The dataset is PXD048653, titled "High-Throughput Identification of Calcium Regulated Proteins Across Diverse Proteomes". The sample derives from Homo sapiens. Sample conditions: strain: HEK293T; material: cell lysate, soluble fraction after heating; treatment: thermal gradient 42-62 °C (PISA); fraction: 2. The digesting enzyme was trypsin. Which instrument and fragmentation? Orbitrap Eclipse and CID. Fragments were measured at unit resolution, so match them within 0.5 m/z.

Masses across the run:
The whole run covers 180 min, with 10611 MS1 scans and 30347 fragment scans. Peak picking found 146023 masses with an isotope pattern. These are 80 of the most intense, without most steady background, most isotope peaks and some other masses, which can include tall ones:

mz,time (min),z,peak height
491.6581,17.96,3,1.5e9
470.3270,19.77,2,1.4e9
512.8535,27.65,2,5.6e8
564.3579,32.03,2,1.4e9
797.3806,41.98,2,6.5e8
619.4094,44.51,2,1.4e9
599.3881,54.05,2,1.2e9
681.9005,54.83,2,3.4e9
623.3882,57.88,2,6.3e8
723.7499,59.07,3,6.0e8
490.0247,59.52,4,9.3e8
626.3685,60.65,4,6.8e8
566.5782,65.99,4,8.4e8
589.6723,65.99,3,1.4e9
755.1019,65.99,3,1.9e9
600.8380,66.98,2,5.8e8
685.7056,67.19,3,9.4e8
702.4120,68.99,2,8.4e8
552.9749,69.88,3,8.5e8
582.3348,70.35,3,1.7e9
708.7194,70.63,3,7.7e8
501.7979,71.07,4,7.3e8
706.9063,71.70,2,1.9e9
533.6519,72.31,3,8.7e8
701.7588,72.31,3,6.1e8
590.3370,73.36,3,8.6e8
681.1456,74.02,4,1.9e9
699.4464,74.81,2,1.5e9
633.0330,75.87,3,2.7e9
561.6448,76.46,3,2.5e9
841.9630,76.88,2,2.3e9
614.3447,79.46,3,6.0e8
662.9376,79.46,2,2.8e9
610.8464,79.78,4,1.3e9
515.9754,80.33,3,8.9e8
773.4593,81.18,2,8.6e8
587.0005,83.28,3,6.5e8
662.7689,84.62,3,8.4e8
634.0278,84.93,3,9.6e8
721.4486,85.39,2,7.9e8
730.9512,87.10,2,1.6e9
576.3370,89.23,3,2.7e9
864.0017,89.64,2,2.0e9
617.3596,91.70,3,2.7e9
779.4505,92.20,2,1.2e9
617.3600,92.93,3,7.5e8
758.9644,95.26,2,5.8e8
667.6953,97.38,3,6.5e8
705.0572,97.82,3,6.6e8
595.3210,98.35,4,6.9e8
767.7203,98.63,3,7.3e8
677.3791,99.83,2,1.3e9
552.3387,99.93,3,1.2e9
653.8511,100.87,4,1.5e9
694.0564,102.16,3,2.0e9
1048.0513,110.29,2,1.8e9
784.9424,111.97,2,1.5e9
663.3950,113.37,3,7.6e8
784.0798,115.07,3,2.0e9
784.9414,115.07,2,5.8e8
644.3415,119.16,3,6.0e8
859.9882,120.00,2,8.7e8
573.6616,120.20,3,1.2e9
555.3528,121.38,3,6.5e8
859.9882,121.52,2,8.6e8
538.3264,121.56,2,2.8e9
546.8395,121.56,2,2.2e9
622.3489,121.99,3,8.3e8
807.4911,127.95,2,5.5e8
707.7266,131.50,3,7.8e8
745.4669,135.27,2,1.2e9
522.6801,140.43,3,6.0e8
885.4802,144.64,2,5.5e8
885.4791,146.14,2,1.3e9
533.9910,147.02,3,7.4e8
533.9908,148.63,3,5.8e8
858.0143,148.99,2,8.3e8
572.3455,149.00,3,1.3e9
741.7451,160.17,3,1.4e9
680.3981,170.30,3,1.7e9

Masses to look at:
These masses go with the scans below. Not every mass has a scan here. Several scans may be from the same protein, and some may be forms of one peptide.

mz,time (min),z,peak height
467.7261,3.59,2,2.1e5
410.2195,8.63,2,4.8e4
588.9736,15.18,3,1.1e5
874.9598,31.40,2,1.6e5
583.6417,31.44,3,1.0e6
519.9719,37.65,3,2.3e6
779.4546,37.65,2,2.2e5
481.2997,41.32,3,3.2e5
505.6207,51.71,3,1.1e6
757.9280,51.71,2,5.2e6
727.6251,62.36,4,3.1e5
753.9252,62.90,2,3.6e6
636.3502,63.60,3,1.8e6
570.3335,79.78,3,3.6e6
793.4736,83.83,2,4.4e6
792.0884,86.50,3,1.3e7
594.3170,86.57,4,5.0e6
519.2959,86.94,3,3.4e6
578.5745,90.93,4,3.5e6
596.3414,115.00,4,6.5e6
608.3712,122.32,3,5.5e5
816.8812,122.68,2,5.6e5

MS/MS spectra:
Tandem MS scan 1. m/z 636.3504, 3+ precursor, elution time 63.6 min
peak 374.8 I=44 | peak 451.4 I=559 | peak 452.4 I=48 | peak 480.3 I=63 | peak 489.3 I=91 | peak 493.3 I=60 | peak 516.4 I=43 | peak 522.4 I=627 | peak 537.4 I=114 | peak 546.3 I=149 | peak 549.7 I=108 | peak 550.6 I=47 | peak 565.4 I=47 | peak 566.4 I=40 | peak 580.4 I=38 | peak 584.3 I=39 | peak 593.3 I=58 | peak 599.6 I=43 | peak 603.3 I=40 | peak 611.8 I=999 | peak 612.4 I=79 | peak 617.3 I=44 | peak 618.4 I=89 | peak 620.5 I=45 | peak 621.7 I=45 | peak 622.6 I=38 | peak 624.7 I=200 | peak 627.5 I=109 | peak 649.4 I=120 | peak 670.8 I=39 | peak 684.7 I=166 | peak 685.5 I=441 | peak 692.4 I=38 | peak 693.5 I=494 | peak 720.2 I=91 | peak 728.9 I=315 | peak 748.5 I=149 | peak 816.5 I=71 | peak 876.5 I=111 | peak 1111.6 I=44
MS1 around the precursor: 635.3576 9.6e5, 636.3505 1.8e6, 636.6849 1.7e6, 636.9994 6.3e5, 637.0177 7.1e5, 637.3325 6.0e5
Ions assigned: y1 at 451.4, y2 at 522.4, y3 at 685.5, y4 at 816.5, y6^2 at 516.4, y7^2 at 580.4, b3 at 649.4, b4 at 748.5, b5 at 876.5, b6^2 at 489.3, b7^2 at 546.3, b8^2 at 611.8, b9^2 at 693.5, b10^2 at 728.9, b6-18^2 at 480.3, b7-18^2 at 537.4, b10-18^2 at 720.2, y1 isotope at 452.4
ID: [TMTpro]-NMVVQTNMYAK[TMTpro] - 0.99
From: PiggyBac transposable element-derived protein 5 (PGBD5, Q8N414)

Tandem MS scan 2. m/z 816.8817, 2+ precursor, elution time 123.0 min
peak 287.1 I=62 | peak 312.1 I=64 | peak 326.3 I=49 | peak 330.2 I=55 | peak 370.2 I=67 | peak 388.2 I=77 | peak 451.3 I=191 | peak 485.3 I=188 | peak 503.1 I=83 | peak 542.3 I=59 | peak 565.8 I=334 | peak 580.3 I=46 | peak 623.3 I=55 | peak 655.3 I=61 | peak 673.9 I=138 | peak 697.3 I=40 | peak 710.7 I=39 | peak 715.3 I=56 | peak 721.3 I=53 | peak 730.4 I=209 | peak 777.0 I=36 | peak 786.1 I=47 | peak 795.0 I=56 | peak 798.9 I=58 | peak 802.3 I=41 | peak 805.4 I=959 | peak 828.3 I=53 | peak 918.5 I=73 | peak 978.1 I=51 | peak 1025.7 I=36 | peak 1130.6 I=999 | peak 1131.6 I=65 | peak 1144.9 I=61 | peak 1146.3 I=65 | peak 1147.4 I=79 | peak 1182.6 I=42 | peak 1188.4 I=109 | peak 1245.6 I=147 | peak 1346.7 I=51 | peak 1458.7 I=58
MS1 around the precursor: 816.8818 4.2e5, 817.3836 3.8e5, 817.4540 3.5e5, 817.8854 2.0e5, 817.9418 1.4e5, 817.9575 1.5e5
Ions assigned: y3 at 451.3, y4 at 580.3, y6 at 805.4, y7 at 918.5, y9 at 1130.6, y9^2 at 565.8, y10 at 1245.6, y10^2 at 623.3, y11 at 1346.7, y11^2 at 673.9, y12^2 at 730.4, b3 at 388.2, b4 at 503.1, b6 at 715.3, b7 at 828.3, b10 at 1182.6, b12 at 1458.7, b3-18 at 370.2, b4-18 at 485.3, b6-18 at 697.3, y9 isotope at 1131.6
ID: [Acetyl]-MLTDPDLPQEFER - 0.99
From: Transcription factor SOX-5 (SOX5, P35711)

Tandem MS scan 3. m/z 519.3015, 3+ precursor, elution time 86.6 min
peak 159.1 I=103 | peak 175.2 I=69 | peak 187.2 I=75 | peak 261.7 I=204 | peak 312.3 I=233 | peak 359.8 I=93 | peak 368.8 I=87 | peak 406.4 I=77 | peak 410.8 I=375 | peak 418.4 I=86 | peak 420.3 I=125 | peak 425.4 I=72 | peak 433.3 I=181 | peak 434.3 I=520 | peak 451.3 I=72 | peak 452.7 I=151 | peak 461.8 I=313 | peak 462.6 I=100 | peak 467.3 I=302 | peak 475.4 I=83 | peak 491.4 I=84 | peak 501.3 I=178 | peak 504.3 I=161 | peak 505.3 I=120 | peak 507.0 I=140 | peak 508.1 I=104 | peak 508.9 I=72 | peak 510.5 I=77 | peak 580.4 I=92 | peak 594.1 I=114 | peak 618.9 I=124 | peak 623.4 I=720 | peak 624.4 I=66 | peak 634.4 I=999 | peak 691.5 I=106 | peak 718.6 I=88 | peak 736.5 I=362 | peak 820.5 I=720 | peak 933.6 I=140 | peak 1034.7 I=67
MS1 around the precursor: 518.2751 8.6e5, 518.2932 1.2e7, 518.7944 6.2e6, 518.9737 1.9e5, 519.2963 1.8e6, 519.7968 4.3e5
Ions assigned: y1 at 175.2, y2 at 312.3, y3 at 425.4, y5 at 623.4, y6 at 736.5, y6^2 at 368.8, y7^2 at 461.8, b1 at 420.3, b3 at 634.4, b4 at 820.5, b4^2 at 410.8, b5 at 933.6, b5^2 at 467.3, b6 at 1034.7, b9^2 at 691.5, y4-18 at 504.3, y6-18^2 at 359.8, imm(W) at 159.1, y5 isotope at 624.4
ID: [TMTpro]-DTLWLTPLHR - 0.99
From: Serine/threonine-protein phosphatase 6 regulatory ankyrin repeat subunit C (ANKRD52, Q8NB46)

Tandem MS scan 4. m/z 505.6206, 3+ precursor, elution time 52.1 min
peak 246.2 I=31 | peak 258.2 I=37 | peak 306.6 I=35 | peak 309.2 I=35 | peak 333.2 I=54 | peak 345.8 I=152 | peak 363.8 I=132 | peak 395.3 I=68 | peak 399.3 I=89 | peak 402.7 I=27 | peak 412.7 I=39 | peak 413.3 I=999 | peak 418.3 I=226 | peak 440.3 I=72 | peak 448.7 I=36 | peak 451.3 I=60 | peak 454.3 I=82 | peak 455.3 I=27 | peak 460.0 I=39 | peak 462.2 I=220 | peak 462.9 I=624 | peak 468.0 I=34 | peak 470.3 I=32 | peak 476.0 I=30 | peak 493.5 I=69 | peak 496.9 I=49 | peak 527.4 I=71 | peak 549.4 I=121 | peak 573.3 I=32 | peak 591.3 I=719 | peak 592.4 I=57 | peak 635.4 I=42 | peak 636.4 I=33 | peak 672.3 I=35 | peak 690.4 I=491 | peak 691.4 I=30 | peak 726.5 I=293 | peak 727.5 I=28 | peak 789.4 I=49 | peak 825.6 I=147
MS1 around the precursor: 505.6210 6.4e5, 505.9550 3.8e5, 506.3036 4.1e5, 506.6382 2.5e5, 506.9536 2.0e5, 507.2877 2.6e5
Ions assigned: y2 at 246.2, y3 at 333.2, y4 at 462.2, y5 at 591.3, y6 at 690.4, y6^2 at 345.8, y7 at 789.4, y7^2 at 395.3, y10^2 at 549.4, b1 at 418.3, b4 at 726.5, b4^2 at 363.8, b5 at 825.6, b5^2 at 413.3, b6^2 at 462.9, b7^2 at 527.4, b9^2 at 635.4, y5-18 at 573.3, y5 isotope at 592.4, y6 isotope at 691.4, b4 isotope at 727.5
ID: [TMTpro]-LPPNVVEESAR - 0.99
From: Alpha-2-macroglobulin (A2M, Q7SIH1, Bos taurus), a common contaminant

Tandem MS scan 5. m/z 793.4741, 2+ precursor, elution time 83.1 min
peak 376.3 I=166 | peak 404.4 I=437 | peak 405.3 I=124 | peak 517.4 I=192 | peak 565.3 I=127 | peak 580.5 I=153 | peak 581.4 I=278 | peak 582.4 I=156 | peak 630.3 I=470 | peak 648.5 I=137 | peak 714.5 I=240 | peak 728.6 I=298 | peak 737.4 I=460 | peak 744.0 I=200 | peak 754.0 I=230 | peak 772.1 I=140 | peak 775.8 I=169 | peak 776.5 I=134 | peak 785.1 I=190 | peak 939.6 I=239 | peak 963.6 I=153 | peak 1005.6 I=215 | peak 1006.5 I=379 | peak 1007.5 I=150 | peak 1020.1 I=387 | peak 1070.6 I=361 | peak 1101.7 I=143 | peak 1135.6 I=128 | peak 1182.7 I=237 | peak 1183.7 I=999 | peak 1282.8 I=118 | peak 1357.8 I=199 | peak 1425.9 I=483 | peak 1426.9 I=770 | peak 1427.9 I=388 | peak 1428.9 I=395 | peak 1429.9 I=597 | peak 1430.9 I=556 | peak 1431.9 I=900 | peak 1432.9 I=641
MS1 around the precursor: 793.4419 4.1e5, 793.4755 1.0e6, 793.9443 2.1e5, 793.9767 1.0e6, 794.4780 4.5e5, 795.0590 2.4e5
Ions assigned: y5 at 581.4, y10 at 1182.7, b1 at 404.4, b2 at 517.4, b3 at 648.5, b6 at 1005.6, a1 at 376.3, b1 isotope at 405.3
ID: [TMTpro]-VLMTQQPRPVL - 0.90
From: H/ACA ribonucleoprotein complex subunit 3 (NOP10, Q9NPE3)

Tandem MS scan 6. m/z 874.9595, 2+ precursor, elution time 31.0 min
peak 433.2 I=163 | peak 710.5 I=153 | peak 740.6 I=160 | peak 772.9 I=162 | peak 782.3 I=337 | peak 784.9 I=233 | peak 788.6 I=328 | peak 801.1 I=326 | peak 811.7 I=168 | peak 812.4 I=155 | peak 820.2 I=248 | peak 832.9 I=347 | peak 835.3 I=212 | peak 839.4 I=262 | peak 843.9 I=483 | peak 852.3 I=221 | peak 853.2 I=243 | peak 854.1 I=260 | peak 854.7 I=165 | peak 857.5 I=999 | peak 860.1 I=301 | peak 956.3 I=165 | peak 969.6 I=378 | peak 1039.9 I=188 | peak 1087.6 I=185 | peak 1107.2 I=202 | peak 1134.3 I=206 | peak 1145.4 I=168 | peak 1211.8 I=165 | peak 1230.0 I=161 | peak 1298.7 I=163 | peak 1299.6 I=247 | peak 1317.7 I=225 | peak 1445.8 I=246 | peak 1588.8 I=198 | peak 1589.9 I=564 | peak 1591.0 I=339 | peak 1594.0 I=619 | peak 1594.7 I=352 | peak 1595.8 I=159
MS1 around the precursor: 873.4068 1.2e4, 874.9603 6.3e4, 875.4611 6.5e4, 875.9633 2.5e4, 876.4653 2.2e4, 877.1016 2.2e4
Ions assigned: b1 at 433.2, b3 at 710.5, b4 at 839.4, b8 at 1298.7, y8-17 at 1299.6
ID: [TMTpro]-QNYEEMQAK[TMTpro] - 0.90
From: DNA-directed RNA polymerase II subunit GRINL1A (POLR2M, P0CAP2)

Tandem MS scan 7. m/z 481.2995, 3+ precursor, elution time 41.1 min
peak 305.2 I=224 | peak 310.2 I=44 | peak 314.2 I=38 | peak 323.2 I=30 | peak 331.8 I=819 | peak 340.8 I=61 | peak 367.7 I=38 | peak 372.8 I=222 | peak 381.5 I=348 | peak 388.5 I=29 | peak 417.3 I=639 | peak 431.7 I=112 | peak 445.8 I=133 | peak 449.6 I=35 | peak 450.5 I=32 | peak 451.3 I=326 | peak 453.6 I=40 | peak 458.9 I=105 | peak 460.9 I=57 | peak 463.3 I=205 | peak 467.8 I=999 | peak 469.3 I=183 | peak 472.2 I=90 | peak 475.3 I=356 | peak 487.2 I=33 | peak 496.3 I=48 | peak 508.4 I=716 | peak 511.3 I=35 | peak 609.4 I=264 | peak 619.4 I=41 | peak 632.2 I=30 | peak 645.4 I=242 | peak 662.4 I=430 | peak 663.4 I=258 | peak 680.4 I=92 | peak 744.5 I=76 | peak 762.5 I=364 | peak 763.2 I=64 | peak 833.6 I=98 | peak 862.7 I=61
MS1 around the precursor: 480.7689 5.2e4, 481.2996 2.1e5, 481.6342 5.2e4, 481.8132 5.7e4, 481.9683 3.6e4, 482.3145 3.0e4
Ions assigned: y1 at 451.3, y2 at 508.4, y3 at 609.4, y3^2 at 305.2, y4 at 680.4, y4^2 at 340.8, b2 at 475.3, b5 at 762.5, b6 at 833.6, b6^2 at 417.3, b7^2 at 467.8, b8^2 at 496.3, b4-18 at 645.4, b4-18^2 at 323.2, b5-18 at 744.5, b5-18^2 at 372.8, b7-18^2 at 458.9, b5^2 or y5-18^2 at 381.5
ID: [TMTpro]-LGSTVATGK[TMTpro] - 0.99
From: U3 small nucleolar RNA-associated protein 4 homolog (UTP4, Q969X6)

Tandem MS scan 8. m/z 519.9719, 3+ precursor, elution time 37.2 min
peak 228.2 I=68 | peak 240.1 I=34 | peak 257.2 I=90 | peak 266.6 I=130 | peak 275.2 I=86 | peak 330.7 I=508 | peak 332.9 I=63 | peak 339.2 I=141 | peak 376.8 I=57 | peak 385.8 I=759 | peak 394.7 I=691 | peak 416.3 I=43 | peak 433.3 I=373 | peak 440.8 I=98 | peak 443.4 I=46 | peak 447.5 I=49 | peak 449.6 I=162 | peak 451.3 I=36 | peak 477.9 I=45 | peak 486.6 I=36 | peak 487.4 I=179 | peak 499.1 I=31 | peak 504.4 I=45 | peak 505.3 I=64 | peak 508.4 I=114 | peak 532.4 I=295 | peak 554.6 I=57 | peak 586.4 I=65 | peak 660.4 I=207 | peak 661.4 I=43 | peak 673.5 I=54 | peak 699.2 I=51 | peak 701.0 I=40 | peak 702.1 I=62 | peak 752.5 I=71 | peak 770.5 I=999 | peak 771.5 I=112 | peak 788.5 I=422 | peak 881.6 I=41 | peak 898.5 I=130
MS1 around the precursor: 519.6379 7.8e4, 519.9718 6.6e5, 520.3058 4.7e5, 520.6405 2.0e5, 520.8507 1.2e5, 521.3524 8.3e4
Ions assigned: y3 at 416.3, y4 at 487.4, y5 at 586.4, y6 at 673.5, y7 at 770.5, y7^2 at 385.8, y8 at 898.5, y8^2 at 449.6, b1 at 433.3, b2 at 532.4, b3 at 660.4, b3^2 at 330.7, b4 at 788.5, b4^2 at 394.7, b5^2 at 443.4, y7-18 at 752.5, y7-18^2 at 376.8, y8-18^2 at 440.8, b6-18^2 at 477.9, a2 at 504.4, b3 isotope at 661.4
ID: [TMTpro]-QVQQPSVAQLR - 0.99
From: Pre-mRNA-splicing regulator WTAP (WTAP, Q15007)

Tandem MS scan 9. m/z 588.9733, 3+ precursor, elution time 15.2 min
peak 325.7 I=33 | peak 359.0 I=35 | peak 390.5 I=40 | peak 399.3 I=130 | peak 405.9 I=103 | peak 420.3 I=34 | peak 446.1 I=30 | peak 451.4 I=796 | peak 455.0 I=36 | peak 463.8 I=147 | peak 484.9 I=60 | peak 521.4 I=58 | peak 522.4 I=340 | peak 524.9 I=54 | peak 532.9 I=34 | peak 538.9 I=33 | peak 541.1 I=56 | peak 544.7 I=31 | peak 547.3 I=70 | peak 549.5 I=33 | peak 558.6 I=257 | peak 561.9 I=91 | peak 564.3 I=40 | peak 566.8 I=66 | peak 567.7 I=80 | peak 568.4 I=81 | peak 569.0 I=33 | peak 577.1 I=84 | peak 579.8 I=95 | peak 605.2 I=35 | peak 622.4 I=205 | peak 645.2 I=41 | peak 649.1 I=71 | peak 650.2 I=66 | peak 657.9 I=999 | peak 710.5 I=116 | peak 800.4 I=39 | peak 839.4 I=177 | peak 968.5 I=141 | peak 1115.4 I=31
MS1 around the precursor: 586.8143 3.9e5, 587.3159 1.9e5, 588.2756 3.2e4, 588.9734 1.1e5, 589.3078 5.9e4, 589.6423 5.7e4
Ions assigned: y1 at 451.4, y2 at 522.4, y4^2 at 399.3, y5^2 at 463.8, b2 at 547.3, b3 at 710.5, b4 at 839.4, b4^2 at 420.3, b5 at 968.5, b5^2 at 484.9, b6 at 1115.4, b6^2 at 558.6, b7^2 at 622.4, b8^2 at 657.9
ID: [TMTpro]-QNYEEM[Oxidation]QAK[TMTpro] - 0.99
From: DNA-directed RNA polymerase II subunit GRINL1A (POLR2M, P0CAP2)

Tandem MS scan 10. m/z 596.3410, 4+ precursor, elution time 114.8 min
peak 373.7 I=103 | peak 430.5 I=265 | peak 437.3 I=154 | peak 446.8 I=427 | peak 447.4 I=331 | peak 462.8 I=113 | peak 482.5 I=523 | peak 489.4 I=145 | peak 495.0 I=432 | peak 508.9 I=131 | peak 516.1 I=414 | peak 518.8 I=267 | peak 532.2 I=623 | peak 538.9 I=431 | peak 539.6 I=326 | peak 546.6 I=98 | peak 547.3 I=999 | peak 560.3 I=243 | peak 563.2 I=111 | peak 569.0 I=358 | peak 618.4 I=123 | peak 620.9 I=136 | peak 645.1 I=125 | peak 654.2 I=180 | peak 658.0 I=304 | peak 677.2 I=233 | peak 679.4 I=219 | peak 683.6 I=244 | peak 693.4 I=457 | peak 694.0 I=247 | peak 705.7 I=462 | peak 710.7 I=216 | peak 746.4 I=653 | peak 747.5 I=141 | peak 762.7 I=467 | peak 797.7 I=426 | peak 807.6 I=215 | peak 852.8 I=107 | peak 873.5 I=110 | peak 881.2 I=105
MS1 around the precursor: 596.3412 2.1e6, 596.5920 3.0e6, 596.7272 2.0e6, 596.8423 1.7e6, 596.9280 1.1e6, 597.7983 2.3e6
Ions assigned: y3 at 679.4, y5^2 at 446.8, y6^2 at 482.5, y7^2 at 538.9, y9^2 at 677.2, y10^2 at 705.7, y11^2 at 762.7, y11^3 at 508.9, y12^3 at 546.6, b2 at 489.4, b3 at 618.4, b4 at 746.4, b9^2 at 654.2, b10^2 at 710.7, b13^2 at 852.8, b9-18^2 at 645.1, b4 isotope at 747.5
ID: [TMTpro]-ALEQLNGFELAGRPMK[TMTpro] - 0.99
From: RNA-binding protein 39 (RBM39, Q14498)

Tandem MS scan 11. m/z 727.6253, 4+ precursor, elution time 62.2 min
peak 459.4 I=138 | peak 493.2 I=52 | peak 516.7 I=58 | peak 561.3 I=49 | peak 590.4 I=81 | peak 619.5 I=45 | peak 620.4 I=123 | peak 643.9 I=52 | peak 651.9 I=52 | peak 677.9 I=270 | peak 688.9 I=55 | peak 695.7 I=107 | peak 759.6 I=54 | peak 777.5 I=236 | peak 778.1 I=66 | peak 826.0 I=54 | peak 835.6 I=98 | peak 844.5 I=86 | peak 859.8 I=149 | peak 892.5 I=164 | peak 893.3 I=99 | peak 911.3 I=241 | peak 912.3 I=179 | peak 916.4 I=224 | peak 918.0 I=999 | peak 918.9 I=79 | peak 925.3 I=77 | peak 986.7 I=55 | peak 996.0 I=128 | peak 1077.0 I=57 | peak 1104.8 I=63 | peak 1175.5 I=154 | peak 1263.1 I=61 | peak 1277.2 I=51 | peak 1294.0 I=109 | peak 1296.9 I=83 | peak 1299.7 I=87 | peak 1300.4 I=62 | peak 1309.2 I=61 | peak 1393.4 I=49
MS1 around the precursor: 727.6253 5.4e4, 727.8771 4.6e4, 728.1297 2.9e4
Ions assigned: y4^2 at 459.4, y5^2 at 516.7, y9^2 at 695.7, y10^2 at 777.5, y12^2 at 892.5, b5^2 at 620.4, b6^2 at 677.9, b7^2 at 759.6, b9^2 at 859.8, b12^2 at 996.0, y2-17 at 590.4, y11-18^2 at 826.0, y15-18^2 at 1077.0
ID: [TMTpro]-K[TMTpro]EEEDDYEAASDFYRK[TMTpro] - 0.99
From: Ribosomal protein S6 kinase delta-1 (RPS6KC1, Q96S38)

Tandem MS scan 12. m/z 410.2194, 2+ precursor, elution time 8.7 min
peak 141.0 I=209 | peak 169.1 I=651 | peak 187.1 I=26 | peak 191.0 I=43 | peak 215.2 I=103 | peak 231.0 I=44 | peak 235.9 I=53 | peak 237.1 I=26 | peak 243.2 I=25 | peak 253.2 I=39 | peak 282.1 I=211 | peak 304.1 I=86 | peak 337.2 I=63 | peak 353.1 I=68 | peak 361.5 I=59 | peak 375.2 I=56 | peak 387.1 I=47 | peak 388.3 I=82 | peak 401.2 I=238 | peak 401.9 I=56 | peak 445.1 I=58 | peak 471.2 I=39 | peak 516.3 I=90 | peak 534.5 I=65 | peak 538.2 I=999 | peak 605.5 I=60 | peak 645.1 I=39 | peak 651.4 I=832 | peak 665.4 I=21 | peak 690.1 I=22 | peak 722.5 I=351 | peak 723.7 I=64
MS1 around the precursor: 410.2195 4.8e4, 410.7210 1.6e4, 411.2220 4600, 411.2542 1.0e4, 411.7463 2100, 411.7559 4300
Ions assigned: none made
ID: not identified

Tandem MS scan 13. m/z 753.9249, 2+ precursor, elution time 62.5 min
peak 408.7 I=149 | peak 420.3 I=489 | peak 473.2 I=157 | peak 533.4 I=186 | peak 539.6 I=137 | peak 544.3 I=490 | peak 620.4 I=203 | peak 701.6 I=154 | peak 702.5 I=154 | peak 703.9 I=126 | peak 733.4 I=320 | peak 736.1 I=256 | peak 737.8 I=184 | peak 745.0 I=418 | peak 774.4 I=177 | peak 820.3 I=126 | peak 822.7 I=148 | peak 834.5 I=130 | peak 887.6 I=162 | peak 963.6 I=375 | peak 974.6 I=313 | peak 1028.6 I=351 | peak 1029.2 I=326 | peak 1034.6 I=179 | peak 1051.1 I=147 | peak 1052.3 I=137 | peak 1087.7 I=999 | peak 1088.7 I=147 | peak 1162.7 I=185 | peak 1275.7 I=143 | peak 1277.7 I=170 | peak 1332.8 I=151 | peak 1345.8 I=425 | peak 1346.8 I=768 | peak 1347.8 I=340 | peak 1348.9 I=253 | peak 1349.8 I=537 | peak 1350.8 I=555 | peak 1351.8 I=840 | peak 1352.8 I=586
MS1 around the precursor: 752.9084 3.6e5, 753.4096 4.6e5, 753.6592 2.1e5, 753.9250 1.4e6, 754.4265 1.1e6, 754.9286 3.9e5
Ions assigned: y4 at 473.2, y5 at 544.3, y7 at 774.4, y8 at 887.6, y9 at 974.6, y10 at 1087.7, b1 at 420.3, b2 at 533.4, b3 at 620.4, b4 at 733.4, b5 at 834.5, b6 at 963.6, b7 at 1034.6, b8 at 1162.7, b9 at 1275.7, b10 at 1332.8, prec-18^2 at 745.0, y10 isotope at 1088.7
ID: [TMTpro]-DLSLTEAQIGR - 0.99
From: Zinc finger protein 507 (ZNF507, Q8TCN5)

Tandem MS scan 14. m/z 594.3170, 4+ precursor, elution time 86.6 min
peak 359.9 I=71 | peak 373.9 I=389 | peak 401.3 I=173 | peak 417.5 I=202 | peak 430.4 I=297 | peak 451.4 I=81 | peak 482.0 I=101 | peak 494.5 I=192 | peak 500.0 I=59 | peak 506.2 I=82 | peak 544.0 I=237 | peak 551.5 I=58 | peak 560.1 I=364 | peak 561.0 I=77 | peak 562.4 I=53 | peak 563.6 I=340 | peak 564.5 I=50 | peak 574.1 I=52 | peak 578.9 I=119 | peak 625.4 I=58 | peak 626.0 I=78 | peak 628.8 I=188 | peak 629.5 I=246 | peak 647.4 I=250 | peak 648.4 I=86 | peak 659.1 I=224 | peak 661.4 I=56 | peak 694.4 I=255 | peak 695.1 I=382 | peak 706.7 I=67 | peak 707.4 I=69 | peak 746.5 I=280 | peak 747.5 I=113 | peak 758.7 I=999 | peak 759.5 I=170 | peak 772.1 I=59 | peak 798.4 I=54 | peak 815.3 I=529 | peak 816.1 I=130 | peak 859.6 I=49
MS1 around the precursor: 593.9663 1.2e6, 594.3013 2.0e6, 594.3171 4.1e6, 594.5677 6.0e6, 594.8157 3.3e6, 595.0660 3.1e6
Ions assigned: y3 at 401.3, y4^2 at 417.5, y5^2 at 482.0, y6^2 at 563.6, y7^2 at 628.8, y8^2 at 694.4, y9^2 at 758.7, y9^3 at 506.2, y10^2 at 815.3, y10^3 at 544.0, b4 at 647.4, b5 at 746.5, b6 at 859.6, b7^2 at 494.5, b8^2 at 560.1, b9^2 at 625.4, b4 isotope at 648.4, b5 isotope at 747.5
ID: [TMTpro]-NGGNVLQMMYEK[TMTpro]PER - 0.99
From: Deoxycytidine kinase (DCK, P27707)

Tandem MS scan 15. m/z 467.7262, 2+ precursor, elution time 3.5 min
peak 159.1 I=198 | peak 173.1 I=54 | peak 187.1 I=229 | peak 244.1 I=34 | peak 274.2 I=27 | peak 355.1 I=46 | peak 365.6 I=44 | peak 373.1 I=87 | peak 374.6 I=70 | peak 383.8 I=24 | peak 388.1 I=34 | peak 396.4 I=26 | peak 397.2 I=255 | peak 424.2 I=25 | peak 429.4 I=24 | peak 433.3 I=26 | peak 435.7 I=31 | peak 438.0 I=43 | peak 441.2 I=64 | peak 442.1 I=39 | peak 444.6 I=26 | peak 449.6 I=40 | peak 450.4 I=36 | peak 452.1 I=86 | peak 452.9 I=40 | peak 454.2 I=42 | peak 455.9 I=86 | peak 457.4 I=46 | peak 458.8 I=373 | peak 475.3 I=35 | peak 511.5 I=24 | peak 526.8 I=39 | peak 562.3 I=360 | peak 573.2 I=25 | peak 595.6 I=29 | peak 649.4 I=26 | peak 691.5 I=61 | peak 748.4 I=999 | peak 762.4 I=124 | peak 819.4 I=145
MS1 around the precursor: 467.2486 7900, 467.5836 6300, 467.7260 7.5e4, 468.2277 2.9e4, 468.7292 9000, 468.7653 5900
Ions assigned: none made
ID: no confident match

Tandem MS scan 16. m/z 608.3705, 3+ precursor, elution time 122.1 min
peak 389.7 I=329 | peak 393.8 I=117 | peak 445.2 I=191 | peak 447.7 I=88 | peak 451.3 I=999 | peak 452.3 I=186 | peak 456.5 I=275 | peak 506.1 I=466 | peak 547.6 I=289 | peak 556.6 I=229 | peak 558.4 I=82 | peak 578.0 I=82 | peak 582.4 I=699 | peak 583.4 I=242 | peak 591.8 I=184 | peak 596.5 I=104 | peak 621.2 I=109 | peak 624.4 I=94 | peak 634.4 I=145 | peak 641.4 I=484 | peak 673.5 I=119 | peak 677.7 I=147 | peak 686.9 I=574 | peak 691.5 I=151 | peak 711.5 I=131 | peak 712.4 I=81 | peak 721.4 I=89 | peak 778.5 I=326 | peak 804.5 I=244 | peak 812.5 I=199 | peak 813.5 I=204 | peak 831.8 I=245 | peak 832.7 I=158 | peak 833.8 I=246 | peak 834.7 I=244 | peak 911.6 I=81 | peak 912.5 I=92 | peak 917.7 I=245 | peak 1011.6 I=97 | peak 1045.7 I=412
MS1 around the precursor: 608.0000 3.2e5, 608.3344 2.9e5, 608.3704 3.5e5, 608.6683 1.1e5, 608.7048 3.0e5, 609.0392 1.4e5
Ions assigned: y1 at 451.3, y3 at 711.5, y4 at 812.5, y5 at 911.6, y5^2 at 456.5, b5 at 912.5, b6 at 1011.6, y7^2 or b7^2 at 556.6, b9^2 or y9^2 at 686.9
ID: [TMTpro]-M[Oxidation]LFVTVTLFK[TMTpro] - 0.99
From: Isoform 6 of Nesprin-1 (SYNE1, Q8NF91-6)

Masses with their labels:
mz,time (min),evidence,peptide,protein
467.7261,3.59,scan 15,unassigned,-
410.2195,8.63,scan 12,unassigned,-
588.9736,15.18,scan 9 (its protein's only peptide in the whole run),[TMTpro]-QNYEEM[Oxidation]QAK[TMTpro],POLR2M (rests on one peptide)
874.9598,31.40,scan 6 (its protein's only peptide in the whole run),[TMTpro]-QNYEEMQAK[TMTpro],POLR2M (rests on one peptide)
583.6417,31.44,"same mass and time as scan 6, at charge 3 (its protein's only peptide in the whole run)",[TMTpro]-QNYEEMQAK[TMTpro],POLR2M (rests on one peptide)
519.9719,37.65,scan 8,[TMTpro]-QVQQPSVAQLR,WTAP
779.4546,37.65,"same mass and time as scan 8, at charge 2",[TMTpro]-QVQQPSVAQLR,WTAP
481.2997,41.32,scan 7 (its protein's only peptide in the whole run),[TMTpro]-LGSTVATGK[TMTpro],UTP4 (rests on one peptide)
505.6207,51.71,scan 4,[TMTpro]-LPPNVVEESAR,"A2M of Bos taurus, a contaminant"
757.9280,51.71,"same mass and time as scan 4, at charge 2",[TMTpro]-LPPNVVEESAR,"A2M of Bos taurus, a contaminant"
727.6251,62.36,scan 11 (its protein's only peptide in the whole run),[TMTpro]-K[TMTpro]EEEDDYEAASDFYRK[TMTpro],RPS6KC1 (rests on one peptide)
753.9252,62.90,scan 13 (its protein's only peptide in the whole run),[TMTpro]-DLSLTEAQIGR,ZNF507 (rests on one peptide)
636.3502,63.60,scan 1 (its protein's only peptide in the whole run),[TMTpro]-NMVVQTNMYAK[TMTpro],PGBD5 (rests on one peptide)
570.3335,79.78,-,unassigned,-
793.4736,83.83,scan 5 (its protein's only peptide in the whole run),[TMTpro]-VLMTQQPRPVL,NOP10 (rests on one peptide)
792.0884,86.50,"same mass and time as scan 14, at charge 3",[TMTpro]-NGGNVLQMMYEK[TMTpro]PER,DCK
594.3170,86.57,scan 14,[TMTpro]-NGGNVLQMMYEK[TMTpro]PER,DCK
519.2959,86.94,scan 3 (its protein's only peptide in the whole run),[TMTpro]-DTLWLTPLHR,ANKRD52 (rests on one peptide)
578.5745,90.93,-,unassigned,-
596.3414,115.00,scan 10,[TMTpro]-ALEQLNGFELAGRPMK[TMTpro],RBM39
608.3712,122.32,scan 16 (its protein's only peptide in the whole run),[TMTpro]-M[Oxidation]LFVTVTLFK[TMTpro],SYNE1 (rests on one peptide)
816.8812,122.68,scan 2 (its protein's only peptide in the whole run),[Acetyl]-MLTDPDLPQEFER,SOX5 (rests on one peptide)